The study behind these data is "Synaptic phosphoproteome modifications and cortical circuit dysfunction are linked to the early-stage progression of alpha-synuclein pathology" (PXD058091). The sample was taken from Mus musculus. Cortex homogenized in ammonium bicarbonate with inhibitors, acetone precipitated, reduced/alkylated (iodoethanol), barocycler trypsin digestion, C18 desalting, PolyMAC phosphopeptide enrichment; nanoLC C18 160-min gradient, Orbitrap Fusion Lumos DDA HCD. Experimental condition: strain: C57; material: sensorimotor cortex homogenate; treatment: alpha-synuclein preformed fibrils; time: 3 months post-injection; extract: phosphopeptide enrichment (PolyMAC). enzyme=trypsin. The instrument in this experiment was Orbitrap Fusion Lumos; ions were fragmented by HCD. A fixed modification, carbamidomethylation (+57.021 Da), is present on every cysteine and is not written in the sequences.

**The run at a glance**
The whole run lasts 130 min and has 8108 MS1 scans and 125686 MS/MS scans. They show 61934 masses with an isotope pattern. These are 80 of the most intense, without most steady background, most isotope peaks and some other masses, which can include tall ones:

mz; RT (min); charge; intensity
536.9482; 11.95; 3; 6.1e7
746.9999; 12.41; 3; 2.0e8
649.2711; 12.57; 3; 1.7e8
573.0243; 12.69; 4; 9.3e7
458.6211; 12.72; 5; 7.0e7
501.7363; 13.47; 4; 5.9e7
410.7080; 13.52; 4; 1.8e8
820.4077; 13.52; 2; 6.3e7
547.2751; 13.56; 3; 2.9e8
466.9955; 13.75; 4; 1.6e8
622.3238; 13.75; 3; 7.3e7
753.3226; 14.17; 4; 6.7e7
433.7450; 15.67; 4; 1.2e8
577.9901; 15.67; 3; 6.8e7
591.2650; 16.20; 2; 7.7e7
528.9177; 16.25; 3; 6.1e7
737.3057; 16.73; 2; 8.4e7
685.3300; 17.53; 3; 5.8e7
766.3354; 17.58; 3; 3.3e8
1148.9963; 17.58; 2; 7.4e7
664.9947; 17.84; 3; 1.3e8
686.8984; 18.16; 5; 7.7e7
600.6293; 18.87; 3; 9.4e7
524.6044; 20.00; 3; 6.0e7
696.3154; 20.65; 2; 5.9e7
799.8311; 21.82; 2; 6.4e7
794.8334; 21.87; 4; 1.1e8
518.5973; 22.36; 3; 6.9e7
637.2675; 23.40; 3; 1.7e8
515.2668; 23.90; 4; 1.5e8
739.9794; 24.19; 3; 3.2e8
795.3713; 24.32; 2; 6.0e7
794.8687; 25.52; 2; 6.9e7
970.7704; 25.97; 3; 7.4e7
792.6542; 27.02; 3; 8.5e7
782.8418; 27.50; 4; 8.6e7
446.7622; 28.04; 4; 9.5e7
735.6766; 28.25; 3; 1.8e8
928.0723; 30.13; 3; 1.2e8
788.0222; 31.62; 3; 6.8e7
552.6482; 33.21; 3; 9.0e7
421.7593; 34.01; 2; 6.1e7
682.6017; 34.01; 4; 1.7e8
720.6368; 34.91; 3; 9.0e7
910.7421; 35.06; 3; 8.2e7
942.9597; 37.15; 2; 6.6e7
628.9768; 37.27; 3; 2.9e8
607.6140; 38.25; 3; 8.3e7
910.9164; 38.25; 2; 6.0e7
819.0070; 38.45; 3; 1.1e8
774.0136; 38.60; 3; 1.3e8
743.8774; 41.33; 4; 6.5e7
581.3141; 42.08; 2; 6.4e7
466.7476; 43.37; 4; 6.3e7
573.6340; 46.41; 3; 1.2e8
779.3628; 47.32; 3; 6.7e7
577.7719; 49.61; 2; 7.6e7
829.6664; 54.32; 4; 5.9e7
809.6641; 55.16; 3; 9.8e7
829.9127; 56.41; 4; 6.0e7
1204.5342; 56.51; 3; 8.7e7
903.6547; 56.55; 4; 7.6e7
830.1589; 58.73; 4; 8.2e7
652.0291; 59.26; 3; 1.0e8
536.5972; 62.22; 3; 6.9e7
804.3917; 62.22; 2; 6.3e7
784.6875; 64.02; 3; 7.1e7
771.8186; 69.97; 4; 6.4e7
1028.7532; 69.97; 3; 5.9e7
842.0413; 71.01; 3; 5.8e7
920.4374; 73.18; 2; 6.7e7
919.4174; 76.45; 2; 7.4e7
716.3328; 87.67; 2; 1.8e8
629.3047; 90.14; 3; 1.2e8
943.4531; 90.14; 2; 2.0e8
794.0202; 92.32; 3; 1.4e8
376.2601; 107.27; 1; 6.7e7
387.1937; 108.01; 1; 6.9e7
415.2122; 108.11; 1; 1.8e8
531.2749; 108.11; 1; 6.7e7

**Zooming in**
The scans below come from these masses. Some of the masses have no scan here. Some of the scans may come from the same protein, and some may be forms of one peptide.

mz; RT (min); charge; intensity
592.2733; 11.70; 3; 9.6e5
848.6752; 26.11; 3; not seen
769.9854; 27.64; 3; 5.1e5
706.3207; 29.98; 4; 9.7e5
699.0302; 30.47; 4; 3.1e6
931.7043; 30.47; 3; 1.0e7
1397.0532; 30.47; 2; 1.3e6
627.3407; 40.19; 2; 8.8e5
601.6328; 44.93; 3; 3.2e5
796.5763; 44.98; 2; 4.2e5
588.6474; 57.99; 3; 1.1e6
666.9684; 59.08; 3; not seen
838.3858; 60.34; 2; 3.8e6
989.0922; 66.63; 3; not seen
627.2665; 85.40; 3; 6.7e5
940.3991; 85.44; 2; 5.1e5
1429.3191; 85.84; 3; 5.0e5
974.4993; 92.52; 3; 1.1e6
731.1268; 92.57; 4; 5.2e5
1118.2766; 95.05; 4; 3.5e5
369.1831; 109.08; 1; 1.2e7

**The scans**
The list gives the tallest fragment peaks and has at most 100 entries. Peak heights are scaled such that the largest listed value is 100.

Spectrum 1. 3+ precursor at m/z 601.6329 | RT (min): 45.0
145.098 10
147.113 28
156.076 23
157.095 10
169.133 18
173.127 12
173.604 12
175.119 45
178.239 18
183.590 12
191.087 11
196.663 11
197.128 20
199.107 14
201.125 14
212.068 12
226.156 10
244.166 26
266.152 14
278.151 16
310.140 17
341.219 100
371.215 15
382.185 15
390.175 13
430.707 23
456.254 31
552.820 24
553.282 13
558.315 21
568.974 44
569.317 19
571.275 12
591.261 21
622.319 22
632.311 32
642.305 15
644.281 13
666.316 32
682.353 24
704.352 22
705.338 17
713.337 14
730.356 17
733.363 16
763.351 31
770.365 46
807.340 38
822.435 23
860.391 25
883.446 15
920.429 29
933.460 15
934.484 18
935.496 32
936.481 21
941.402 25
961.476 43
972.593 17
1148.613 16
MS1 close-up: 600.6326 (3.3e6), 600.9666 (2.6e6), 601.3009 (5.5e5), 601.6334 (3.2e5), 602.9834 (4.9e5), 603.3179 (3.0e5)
Peak identities:
147.113,y1 +K
244.166,y2 +P
341.219,y3 +P
456.254,y4 +D
642.305,y6 +EG
713.337,y7 +A
770.365,y8 +G
883.446,y9 +I
807.340,b7
920.429,b8 +I
226.156,y2-18
1148.613,y12-18
822.435,b8-98
568.974,prec-98^3
310.140,DPP internal
Call: T[+79.9663]DPRSGIIIGAEGDPPK
Confidence: 45%
Other candidates: TDPRS[+79.9663]GIIIGAEGDPPK (45%)
Protein: Sodium/calcium exchanger 2 (Slc8a2, Q8K596)

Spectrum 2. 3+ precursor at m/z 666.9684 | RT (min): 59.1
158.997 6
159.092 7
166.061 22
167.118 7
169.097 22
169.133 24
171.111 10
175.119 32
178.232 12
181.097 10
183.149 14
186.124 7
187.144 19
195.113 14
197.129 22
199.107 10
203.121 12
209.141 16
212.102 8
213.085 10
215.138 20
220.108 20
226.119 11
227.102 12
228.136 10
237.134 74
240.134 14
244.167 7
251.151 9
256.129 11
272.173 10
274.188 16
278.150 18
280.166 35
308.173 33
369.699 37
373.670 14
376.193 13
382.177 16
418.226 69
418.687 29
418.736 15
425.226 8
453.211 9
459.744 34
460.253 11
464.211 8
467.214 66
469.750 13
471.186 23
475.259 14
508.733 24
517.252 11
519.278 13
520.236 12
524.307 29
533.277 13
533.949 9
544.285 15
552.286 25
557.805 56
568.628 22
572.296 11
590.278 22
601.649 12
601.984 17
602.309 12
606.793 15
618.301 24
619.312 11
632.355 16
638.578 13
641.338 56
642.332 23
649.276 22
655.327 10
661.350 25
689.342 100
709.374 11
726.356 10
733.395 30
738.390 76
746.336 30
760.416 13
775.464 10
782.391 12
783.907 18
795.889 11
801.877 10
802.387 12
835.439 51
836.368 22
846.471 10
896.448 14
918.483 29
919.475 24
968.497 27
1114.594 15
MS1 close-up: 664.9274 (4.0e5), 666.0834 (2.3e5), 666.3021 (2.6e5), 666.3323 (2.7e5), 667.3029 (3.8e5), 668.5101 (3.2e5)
Peak identities:
175.119,y1 +R
376.193,y4 +GGS
475.259,y5 +V
836.368,y8 +PPS[+79.9663]
418.687,y8^2
467.214,y9^2 +P
237.134,b2 +VH
308.173,b3 +A
618.301,b5 +YF
689.342,b6 +A
544.285,y6-98
641.338,y7-98
738.390,y8-98
369.699,y8-98^2
835.439,y9-98
418.226,y9-98^2
508.733,y10-98^2
606.793,y12-98^2
968.497,b9-98
533.277,b10-98^2
209.141,a2
661.350,a6
167.118,PP-28 internal
169.097,AP internal
169.133,PV-28 internal
195.113,PP internal
197.129,PV internal
382.177,AYF internal
453.211,AYFA internal
Call: VHAYFAPVT[+79.9663]PPPS[+79.9663]VGGSR
Confidence: 99%
Protein: F-box/LRR-repeat protein 20 (Fbxl20, Q9CZV8)

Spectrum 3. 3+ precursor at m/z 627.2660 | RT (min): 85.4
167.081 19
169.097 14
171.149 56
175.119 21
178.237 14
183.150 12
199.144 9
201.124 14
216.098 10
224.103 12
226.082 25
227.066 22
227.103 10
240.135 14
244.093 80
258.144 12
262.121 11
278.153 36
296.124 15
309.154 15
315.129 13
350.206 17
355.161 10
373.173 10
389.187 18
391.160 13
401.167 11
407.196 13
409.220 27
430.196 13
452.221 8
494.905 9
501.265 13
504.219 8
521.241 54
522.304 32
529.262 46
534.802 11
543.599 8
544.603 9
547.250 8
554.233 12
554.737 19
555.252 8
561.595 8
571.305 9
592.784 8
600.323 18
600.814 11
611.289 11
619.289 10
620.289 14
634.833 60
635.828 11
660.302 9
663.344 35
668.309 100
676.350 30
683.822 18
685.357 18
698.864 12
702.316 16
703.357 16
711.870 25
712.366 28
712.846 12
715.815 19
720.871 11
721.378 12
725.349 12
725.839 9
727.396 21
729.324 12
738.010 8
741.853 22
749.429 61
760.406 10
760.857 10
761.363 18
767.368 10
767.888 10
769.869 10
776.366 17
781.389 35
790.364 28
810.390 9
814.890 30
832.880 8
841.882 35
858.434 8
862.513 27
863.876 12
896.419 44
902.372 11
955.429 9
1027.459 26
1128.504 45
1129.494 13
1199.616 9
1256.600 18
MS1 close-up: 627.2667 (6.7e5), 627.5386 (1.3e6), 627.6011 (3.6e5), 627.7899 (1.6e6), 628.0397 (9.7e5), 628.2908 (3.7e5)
Peak identities:
175.119,y1 +R
409.220,y3 +FS
522.304,y4 +L
749.429,y6 +NL
862.513,y7 +I
244.093,b2 +DQ
315.129,b3 +A
534.802,y9-98^2
600.323,y10-98^2
683.822,y11-98^2
769.869,y13-98^2
226.082,b2-18
227.066,b2-17
216.098,a2
Call: DQATS[+79.9663]MS[+79.9663]HINLLFSR
Confidence: 95%
Protein: Family with sequence similarity 171, member A1 (Fam171a1, A2ATK9)

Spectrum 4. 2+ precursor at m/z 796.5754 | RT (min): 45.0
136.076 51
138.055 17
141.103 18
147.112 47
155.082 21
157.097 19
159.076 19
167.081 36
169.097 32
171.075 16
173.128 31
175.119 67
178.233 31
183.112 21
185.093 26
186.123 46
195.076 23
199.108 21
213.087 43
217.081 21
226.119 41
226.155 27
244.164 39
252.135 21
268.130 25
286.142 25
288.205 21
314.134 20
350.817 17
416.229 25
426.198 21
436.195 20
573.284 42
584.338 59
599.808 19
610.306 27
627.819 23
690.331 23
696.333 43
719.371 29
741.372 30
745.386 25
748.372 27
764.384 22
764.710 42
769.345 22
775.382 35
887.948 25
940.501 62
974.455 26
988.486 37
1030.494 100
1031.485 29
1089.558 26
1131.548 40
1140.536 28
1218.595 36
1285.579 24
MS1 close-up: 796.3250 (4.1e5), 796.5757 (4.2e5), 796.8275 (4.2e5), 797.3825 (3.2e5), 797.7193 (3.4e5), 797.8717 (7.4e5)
Peak identities: -
Call: unassigned

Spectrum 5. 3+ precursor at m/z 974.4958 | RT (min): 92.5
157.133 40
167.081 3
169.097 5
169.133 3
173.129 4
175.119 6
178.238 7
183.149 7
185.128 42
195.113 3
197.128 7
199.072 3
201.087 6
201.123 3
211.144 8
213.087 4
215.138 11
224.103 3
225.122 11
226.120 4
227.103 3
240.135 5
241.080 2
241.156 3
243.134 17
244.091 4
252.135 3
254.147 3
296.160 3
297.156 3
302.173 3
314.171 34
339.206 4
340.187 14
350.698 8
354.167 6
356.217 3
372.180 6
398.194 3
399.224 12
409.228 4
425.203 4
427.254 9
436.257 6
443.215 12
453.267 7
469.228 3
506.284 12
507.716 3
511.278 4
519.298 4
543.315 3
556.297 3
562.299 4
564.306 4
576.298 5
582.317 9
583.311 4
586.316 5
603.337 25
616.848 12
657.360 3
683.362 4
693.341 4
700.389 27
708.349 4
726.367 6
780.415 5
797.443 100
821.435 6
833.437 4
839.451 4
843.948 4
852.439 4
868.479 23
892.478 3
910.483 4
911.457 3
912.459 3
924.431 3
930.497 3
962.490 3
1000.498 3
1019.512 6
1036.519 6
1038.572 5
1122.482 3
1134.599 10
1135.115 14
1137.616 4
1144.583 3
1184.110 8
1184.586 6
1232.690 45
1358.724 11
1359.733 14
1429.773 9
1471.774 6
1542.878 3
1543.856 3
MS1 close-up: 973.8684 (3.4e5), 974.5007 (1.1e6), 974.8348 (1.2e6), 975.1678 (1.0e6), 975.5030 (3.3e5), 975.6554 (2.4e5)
Peak identities:
175.119,y1 +R
409.228,y3 +PH
506.284,y4 +P
603.337,y5 +P
302.173,y5^2
700.389,y6 +P
350.698,y6^2
797.443,y7 +P
399.224,y7^2
868.479,y8 +A
1232.690,y12
616.848,y12^2
185.128,b2 +AL
314.171,b3 +E
427.254,b4 +L
556.297,b5 +E
586.316,y5-17
683.362,y6-17
780.415,y7-17
511.278,y10-17^2
1358.724,y14-98
1429.773,y15-98
296.160,b3-18
157.133,a2
169.097,AP internal
173.129,SL-28 internal
183.149,PL-28 internal
195.113,PP internal
201.123,SL internal
211.144,PL internal
215.138,LE-28 internal
225.122,LE-18 internal
227.103,EP internal
243.134,LE internal
252.135,PPG internal
339.206,PGLA internal
340.187,LEP internal
354.167,ELE-18 internal
356.217,LEL internal
372.180,ELE internal
436.257,PPGLA internal
469.228,ELEP internal
582.317,PLELE internal
1359.733,y14-98 iso1
Call: ALELEPLELEGSLAGS[+79.9663]PPGLAPPPPPHR
Confidence: 90%
Protein: Proline-rich protein 7 (Prr7, Q3V0I2)

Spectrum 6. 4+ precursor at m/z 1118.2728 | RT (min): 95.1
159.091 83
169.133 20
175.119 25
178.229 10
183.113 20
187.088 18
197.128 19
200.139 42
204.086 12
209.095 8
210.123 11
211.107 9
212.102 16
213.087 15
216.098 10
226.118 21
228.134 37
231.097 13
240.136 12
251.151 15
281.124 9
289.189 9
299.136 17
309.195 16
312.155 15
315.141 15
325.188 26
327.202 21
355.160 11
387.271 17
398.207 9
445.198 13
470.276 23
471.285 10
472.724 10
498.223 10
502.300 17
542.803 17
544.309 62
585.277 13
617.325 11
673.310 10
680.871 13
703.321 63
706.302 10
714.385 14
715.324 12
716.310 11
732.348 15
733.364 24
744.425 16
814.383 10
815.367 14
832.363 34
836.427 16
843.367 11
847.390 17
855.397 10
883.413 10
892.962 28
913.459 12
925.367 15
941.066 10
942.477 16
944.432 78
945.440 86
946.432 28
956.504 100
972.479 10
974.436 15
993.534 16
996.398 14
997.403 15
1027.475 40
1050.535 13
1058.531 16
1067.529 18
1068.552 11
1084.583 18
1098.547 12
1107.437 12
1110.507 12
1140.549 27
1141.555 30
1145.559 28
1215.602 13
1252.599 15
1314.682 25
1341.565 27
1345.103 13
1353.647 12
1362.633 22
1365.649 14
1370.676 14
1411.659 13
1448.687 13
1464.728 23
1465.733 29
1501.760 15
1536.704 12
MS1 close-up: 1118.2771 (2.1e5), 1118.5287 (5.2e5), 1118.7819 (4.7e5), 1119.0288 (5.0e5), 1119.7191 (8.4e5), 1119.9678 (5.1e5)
Peak identities:
175.119,y1 +R
387.271,y3 +IV
502.300,y4 +D
617.325,y5 +D
732.348,y6 +D
847.390,y7 +D
944.432,y8 +P
472.724,y8^2
228.134,b2 +QV
327.202,b3 +V
715.324,y6-17
1107.437,y9-18
1140.549,y10-98
1464.728,y13-98
210.123,b2-18
211.107,b2-17
309.195,b3-18
200.139,a2
325.188,PNI internal
470.276,PPFK internal
945.440,y8 iso1
1141.555,y10-98 iso1
1465.733,y13-98 iso1
Call: QVVPPFKPNISGEFGLDNFDSQFTNEPVQLT[+79.9663]PDDDDIVR
Confidence: 90%
Protein: Protein kinase C iota type (Prkci, Q62074)

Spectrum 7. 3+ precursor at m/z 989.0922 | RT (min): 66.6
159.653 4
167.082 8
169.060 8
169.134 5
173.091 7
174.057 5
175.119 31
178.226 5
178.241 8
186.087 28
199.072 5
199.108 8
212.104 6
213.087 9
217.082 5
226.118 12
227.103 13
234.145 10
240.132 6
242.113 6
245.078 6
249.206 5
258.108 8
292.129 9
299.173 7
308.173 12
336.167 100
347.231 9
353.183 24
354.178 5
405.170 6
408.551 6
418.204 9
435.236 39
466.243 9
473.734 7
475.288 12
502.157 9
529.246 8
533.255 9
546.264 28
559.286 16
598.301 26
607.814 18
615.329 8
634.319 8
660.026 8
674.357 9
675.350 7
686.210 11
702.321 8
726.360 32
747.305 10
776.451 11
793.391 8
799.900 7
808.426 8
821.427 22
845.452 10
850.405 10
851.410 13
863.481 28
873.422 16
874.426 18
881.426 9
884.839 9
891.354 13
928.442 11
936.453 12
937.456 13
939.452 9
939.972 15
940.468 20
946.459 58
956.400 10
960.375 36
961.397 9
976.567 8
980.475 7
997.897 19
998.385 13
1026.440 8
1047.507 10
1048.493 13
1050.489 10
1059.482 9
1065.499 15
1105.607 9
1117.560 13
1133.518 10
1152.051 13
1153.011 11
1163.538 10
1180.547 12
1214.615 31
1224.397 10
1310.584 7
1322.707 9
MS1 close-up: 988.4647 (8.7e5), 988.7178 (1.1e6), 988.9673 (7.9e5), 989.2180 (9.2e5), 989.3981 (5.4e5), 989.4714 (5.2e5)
Peak identities:
234.145,y2 +SK
347.231,y3 +L
475.288,y4 +Q
776.451,y7 +STL
863.481,y8 +S
976.567,y9 +L
1105.607,y10 +E
1153.011,y21^2
174.057,b1 +[+42.0106]-M
891.354,b7
960.375,b8-98
Call: [+42.0106]-MEDSRETS[+79.9663]PSSNNSSEELSSTLQLSK
Confidence: 70%
Other candidates: [+42.0106]-MEDSRETSPSSNNSS[+79.9663]EELSSTLQLSK (5%)
Protein: N-terminal EF-hand calcium-binding protein 1 (Necab1, Q8BG18), if the peptide is right

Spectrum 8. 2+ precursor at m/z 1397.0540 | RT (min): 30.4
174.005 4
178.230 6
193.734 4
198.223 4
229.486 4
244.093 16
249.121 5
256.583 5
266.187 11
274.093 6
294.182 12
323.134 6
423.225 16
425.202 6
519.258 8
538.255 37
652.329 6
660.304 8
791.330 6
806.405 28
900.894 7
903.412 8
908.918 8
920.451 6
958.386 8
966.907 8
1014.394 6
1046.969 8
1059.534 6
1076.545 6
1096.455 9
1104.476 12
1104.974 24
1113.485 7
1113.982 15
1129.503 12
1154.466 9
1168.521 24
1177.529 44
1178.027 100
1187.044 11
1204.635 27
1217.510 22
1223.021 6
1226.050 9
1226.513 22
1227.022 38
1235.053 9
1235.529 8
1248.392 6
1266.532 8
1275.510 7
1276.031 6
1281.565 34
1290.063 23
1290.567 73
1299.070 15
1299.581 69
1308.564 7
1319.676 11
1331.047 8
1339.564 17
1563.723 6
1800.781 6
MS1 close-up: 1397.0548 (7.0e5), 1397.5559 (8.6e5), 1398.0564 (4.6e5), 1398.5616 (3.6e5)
Peak identities:
425.202,y3 +YDK
652.329,y5 +NL
806.405,y7 +PG
920.451,y8 +N
1076.545,y9 +R
1204.635,y10 +K
1319.676,y11 +D
1563.723,y13 +ED
1275.510,y21^2
244.093,b2 +EN
903.412,y8-17
1059.534,y9-17
1226.513,y21-98^2
323.134,b3-18
519.258,b5-18
1217.510,b21-98^2
1227.022,y21-98^2 iso1
Call: ENPPVEDS[+79.9663]S[+79.9663]DEDDKRNPGNLYDK
Confidence: 90%
Protein: Dolichyl-diphosphooligosaccharide--protein glycosyltransferase subunit STT3B (Stt3b, Q3TDQ1)

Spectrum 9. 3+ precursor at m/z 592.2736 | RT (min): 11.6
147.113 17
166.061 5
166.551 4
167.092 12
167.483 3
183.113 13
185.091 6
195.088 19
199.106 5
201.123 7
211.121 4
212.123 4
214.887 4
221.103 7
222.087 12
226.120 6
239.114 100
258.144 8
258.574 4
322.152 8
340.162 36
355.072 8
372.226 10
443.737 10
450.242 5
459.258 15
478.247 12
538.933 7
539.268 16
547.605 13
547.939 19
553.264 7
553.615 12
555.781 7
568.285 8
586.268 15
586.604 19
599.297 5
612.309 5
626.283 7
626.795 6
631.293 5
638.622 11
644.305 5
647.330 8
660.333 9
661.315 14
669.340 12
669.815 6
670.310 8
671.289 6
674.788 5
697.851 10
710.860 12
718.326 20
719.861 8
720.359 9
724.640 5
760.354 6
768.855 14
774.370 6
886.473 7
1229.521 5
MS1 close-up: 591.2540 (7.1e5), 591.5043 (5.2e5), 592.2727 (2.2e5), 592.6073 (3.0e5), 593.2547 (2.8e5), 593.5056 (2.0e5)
Peak identities: -
Call: none found

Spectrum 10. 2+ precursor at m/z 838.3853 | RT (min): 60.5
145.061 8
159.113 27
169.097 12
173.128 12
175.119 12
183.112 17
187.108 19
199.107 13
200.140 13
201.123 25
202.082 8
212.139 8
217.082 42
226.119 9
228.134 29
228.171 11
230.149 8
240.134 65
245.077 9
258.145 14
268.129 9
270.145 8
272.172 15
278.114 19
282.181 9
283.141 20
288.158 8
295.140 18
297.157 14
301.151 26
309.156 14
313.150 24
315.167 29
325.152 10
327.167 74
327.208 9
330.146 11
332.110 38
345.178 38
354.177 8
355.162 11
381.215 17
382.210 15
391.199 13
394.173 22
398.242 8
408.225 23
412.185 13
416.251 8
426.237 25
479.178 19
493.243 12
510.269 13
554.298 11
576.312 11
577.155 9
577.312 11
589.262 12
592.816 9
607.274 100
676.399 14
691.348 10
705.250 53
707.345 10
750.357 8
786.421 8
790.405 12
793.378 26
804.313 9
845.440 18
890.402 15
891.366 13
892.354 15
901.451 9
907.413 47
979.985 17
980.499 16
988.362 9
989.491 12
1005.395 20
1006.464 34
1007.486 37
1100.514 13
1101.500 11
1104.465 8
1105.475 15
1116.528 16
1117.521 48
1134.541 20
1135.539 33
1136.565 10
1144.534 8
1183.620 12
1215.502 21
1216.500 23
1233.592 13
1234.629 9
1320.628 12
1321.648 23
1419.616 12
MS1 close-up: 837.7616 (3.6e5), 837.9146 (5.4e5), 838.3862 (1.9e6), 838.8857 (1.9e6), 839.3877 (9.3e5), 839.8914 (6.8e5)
Peak identities:
577.155,y4
705.250,y5 +K
804.313,y6 +V
1005.395,y8 +NS
1104.465,y9 +V
145.061,b2 +GS
258.145,b3 +I
345.178,b4 +S
217.082,y2-98
332.110,y3-98
479.178,y4-98
607.274,y5-98
793.378,y7-98
907.413,y8-98
988.362,y8-17
1134.541,y10-98
1215.502,y10-17
240.134,b3-18
327.167,b4-18
426.237,b5-18
554.298,b6-18
230.149,a3
159.113,SV-28 internal
169.097,SV-18 internal
173.128,SI-28 internal
183.112,SI-18 internal
187.108,SV internal
200.140,VQ-28 internal
201.123,SI internal
202.082,NS internal
228.134,VQ internal
228.171,VK internal
270.145,SIS-18 internal
283.141,VNS-18 internal
288.158,SIS internal
297.157,SVQ-18 internal
301.151,VNS internal
315.167,SVQ internal
391.199,KFD internal
1216.500,y10-17 iso1
Call: GSISVQVNSVKFDS[+79.9663]E
Confidence: 99%
Protein: Nucleolar and coiled-body phosphoprotein 1 (Nolc1, E9Q5C9)

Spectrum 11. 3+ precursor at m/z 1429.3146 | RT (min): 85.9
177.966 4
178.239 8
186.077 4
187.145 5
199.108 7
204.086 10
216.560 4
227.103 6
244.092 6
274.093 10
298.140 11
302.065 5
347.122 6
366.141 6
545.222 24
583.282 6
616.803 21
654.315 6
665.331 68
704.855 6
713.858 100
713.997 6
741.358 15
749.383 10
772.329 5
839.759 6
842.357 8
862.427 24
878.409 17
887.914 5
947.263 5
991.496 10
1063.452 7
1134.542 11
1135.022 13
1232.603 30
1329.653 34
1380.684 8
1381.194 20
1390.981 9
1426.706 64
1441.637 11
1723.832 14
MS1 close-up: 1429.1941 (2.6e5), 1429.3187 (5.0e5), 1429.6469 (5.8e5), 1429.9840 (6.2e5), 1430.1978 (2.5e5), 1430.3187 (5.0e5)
Peak identities:
583.282,y5
654.315,y6 +A
741.358,y7 +S
878.409,y8 +H
991.496,y9 +L
1232.603,y12 +PGS
616.803,y12^2
1329.653,y13 +P
665.331,y13^2
1426.706,y14 +P
713.858,y14^2
749.383,y15^2 +A
1723.832,y17 +PE
862.427,y17^2
1134.542,y23^2
244.092,b2 +DQ
704.855,y14-18^2
199.108,PT internal
227.103,EP internal
298.140,PEA internal
347.122,SSGD internal
545.222,PTSSGD internal
Call: DQAT[+79.9663]SMSQLHLICGGPLEPTSSGDPEAPPPGSLHSAFSSSR
Confidence: 90%

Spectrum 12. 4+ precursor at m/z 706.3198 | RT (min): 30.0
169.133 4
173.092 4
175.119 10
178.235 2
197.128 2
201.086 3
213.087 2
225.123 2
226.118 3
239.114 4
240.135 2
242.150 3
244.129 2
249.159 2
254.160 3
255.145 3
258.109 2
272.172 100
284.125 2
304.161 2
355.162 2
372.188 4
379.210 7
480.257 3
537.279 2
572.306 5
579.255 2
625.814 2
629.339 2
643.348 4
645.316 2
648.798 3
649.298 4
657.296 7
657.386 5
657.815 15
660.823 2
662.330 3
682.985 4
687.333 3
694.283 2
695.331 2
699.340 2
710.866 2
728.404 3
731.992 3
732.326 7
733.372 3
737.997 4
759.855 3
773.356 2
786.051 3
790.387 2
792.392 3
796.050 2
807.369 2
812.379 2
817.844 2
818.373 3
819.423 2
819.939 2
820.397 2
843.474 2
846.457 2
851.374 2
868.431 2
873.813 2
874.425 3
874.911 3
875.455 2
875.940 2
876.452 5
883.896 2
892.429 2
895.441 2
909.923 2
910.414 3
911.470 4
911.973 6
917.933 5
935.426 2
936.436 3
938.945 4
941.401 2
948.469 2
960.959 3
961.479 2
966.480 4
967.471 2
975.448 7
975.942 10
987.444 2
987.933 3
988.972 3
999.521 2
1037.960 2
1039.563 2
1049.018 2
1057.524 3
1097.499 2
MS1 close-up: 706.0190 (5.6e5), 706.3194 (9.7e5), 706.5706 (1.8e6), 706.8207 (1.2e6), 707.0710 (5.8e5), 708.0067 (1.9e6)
Peak identities:
175.119,y1 +R
272.172,y2 +P
643.348,y5 +QKD
843.474,y7 +SI
242.150,b2 +LQ
379.210,b3 +H
480.257,b4 +T
537.279,b5 +G
820.397,b8 +PAD
935.426,b9 +D
660.823,b13^2
254.160,y2-18
255.145,y2-17
895.441,y16-98^2
225.123,b2-17
695.331,b14-98^2
883.896,b17-98^2
941.401,b18-98^2
226.118,GPA internal
284.125,PAD internal
372.188,QKD internal
Call: LQHTGPADDGATRS[+79.9663]PS[+79.9663]IDSIQKDPR
Confidence: 80%
Other candidates: LQHTGPADDGAT[+79.9663]RS[+79.9663]PSIDSIQKDPR (10%); LQHTGPADDGAT[+79.9663]RSPS[+79.9663]IDSIQKDPR (5%)
Protein: Plakophilin-4 (Pkp4, Q68FH0)

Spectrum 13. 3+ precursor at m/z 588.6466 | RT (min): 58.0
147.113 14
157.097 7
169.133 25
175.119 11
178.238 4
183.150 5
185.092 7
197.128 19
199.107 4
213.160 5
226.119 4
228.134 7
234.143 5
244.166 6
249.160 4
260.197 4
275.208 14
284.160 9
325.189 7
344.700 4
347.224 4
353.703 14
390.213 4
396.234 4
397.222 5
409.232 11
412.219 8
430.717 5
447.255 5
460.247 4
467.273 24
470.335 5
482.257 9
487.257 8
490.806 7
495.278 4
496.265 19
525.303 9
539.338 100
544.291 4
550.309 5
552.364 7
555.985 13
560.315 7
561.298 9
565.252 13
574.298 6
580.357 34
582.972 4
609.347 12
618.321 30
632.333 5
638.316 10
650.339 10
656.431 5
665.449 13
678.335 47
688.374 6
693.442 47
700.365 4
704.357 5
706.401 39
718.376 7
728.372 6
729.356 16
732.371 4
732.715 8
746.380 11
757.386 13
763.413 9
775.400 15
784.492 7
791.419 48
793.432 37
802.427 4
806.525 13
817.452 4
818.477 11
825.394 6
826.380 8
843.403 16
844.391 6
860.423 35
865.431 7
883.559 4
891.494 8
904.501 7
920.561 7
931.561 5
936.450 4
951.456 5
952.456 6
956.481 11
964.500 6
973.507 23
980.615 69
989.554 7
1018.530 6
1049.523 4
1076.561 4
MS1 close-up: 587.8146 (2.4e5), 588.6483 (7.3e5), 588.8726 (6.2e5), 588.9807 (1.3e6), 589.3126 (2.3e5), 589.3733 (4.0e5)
Peak identities:
147.113,y1 +K
275.208,y2 +K
447.255,y4 +GD
561.298,y5 +N
618.321,y6 +G
746.380,y7 +Q
860.423,y8 +N
430.717,y8^2
973.507,y9 +L
487.257,y9^2
565.252,b5
678.335,b6 +L
791.419,b7 +L
904.501,b8 +L
728.372,y7-18
729.356,y7-17
843.403,y8-17
956.481,y9-17
396.234,b4-98
467.273,b5-98
234.143,b5-98^2
580.357,b6-98
693.442,b7-98
347.224,b7-98^2
806.525,b8-98
920.561,b9-98
650.339,b12-18^2
555.985,prec-98^3
582.972,prec-17^3
228.134,LN internal
Call: RGIS[+79.9663]ALLLNQGNGDKK
Confidence: 99%
Protein: Sodium/calcium exchanger 2 (Slc8a2, Q8K596)
Probable second peptide in the scan: VPPVQVSPLIK (2+), giving b2 197.128, y2 260.197, y4 470.335, y6 656.431, y7 784.492, y8 883.559, y9 980.615

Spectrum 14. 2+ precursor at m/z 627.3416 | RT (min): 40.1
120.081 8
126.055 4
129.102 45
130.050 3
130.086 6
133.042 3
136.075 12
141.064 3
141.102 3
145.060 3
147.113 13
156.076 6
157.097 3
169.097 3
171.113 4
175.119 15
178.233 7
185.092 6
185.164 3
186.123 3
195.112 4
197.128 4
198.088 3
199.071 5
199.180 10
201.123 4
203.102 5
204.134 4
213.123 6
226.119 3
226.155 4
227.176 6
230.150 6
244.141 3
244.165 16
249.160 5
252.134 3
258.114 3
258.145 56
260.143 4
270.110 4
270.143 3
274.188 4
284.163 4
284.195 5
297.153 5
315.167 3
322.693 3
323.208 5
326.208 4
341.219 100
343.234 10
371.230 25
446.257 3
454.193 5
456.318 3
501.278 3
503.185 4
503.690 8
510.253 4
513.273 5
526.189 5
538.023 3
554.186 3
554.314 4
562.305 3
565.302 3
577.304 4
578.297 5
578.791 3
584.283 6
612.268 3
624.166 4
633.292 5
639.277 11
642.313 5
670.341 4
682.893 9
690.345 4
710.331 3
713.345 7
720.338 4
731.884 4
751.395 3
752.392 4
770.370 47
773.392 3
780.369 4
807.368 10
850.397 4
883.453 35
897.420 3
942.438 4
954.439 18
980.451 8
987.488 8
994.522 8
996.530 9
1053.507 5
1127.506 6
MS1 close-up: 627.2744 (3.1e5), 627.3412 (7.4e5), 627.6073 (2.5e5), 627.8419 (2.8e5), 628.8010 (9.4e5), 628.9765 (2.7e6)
Peak identities:
147.113,y1 +K
244.165,y2 +P
341.219,y3 +P
513.273,y5 +GD
642.313,y6 +E
713.345,y7 +A
770.370,y8 +G
883.453,y9 +I
996.530,y10 +I
145.060,b2 +SG
258.145,b3 +I
371.230,b4 +I
129.102,y1-18
130.086,y1-17
226.155,y2-18
323.208,y3-18
230.150,a3
343.234,a4
171.113,GI internal
195.112,PP internal
199.180,II-28 internal
227.176,II internal
270.110,GDP internal
284.195,GII internal
Call: SGIIIGAEGDPPK
Confidence: 99%
Protein: Sodium/calcium exchanger 2 (Slc8a2, Q8K596)

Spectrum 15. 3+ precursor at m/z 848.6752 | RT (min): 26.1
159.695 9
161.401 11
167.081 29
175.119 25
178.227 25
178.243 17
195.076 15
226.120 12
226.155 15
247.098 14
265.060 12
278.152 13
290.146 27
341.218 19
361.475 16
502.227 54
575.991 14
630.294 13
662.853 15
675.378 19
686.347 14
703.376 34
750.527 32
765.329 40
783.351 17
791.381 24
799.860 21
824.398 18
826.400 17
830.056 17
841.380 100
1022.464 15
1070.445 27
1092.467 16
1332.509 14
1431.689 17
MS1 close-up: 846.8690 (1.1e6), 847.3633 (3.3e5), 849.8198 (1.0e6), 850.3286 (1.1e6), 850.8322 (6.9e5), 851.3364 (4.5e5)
Peak identities:
175.119,y1 +R
290.146,y2 +D
502.227,y4 +PD
630.294,y5 +Q
841.380,y7 +PN
1070.445,y10 +GGD
703.376,b7
686.347,b7-17
675.378,a7
Call: RGSTTSIPS[+79.9663]PQS[+79.9663]DGGDPNQPDDR
Confidence: 45%
Other candidates: RGS[+79.9663]TTSIPS[+79.9663]PQSDGGDPNQPDDR (10%); RGS[+79.9663]TTS[+79.9663]IPSPQSDGGDPNQPDDR (5%); RGSTT[+79.9663]SIPS[+79.9663]PQSDGGDPNQPDDR (5%)
Protein: Nucleotidyltransferase MB21D2 (Mb21d2, Q8C525), if the peptide is right

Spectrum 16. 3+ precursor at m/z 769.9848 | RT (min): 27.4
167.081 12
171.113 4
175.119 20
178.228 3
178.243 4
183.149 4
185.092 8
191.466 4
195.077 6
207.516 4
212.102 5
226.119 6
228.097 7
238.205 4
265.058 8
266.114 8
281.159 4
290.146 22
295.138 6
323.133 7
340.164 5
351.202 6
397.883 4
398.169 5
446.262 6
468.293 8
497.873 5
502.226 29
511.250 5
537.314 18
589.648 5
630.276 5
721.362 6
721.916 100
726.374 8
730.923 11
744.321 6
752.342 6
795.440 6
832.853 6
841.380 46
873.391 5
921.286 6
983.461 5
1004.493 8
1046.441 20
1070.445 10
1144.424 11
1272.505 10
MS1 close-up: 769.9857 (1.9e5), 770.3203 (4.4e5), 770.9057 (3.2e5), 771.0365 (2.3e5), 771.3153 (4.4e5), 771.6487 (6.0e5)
Peak identities:
175.119,y1 +R
290.146,y2 +D
502.226,y4 +PD
630.276,y5 +Q
744.321,y6 +N
841.380,y7 +P
1070.445,y10 +GGD
1272.505,y12 +SD
228.097,b3-18
Call: GSTTSIPS[+79.9663]PQSDGGDPNQPDDR
Confidence: 55%
Other candidates: GSTTS[+79.9663]IPSPQSDGGDPNQPDDR (20%); GS[+79.9663]TTSIPSPQSDGGDPNQPDDR (5%); GSTT[+79.9663]SIPSPQSDGGDPNQPDDR (5%)
Protein: Nucleotidyltransferase MB21D2 (Mb21d2, Q8C525)

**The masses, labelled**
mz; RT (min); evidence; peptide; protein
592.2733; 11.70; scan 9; unassigned; -
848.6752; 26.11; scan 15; RGSTTSIPS[+79.9663]PQS[+79.9663]DGGDPNQPDDR (only a guess); Mb21d2, if the peptide is right
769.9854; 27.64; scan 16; GSTTSIPS[+79.9663]PQSDGGDPNQPDDR (site uncertain); Mb21d2
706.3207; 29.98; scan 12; LQHTGPADDGATRS[+79.9663]PS[+79.9663]IDSIQKDPR (site uncertain); Pkp4
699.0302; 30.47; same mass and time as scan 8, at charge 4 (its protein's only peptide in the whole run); ENPPVEDS[+79.9663]S[+79.9663]DEDDKRNPGNLYDK; Stt3b (rests on one peptide)
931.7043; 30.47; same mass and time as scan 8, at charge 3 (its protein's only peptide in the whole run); ENPPVEDS[+79.9663]S[+79.9663]DEDDKRNPGNLYDK; Stt3b (rests on one peptide)
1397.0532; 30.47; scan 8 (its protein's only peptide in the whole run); ENPPVEDS[+79.9663]S[+79.9663]DEDDKRNPGNLYDK; Stt3b (rests on one peptide)
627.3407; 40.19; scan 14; SGIIIGAEGDPPK; Slc8a2
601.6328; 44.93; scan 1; T[+79.9663]DPRSGIIIGAEGDPPK (site uncertain); Slc8a2
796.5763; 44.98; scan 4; unassigned; -
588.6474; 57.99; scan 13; RGIS[+79.9663]ALLLNQGNGDKK; Slc8a2
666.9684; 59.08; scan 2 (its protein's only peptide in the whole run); VHAYFAPVT[+79.9663]PPPS[+79.9663]VGGSR; Fbxl20 (rests on one peptide)
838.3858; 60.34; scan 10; GSISVQVNSVKFDS[+79.9663]E; Nolc1
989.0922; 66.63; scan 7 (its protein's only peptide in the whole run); [+42.0106]-MEDSRETS[+79.9663]PSSNNSSEELSSTLQLSK (uncertain); Necab1, if the peptide is right (rests on one peptide)
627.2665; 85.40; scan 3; DQATS[+79.9663]MS[+79.9663]HINLLFSR; Fam171a1
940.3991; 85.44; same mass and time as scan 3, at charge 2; DQATS[+79.9663]MS[+79.9663]HINLLFSR; Fam171a1
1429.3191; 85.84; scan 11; DQAT[+79.9663]SMSQLHLICGGPLEPTSSGDPEAPPPGSLHSAFSSSR; -
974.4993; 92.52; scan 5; ALELEPLELEGSLAGS[+79.9663]PPGLAPPPPPHR; Prr7
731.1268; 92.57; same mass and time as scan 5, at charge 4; ALELEPLELEGSLAGS[+79.9663]PPGLAPPPPPHR; Prr7
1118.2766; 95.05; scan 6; QVVPPFKPNISGEFGLDNFDSQFTNEPVQLT[+79.9663]PDDDDIVR; Prkci
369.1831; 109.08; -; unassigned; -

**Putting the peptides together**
- Scans 1, 13 and 14: 3 peptides of Sodium/calcium exchanger 2 (Slc8a2, Q8K596). These scans cover residues 262-278 and 619-634 of its 921 residues.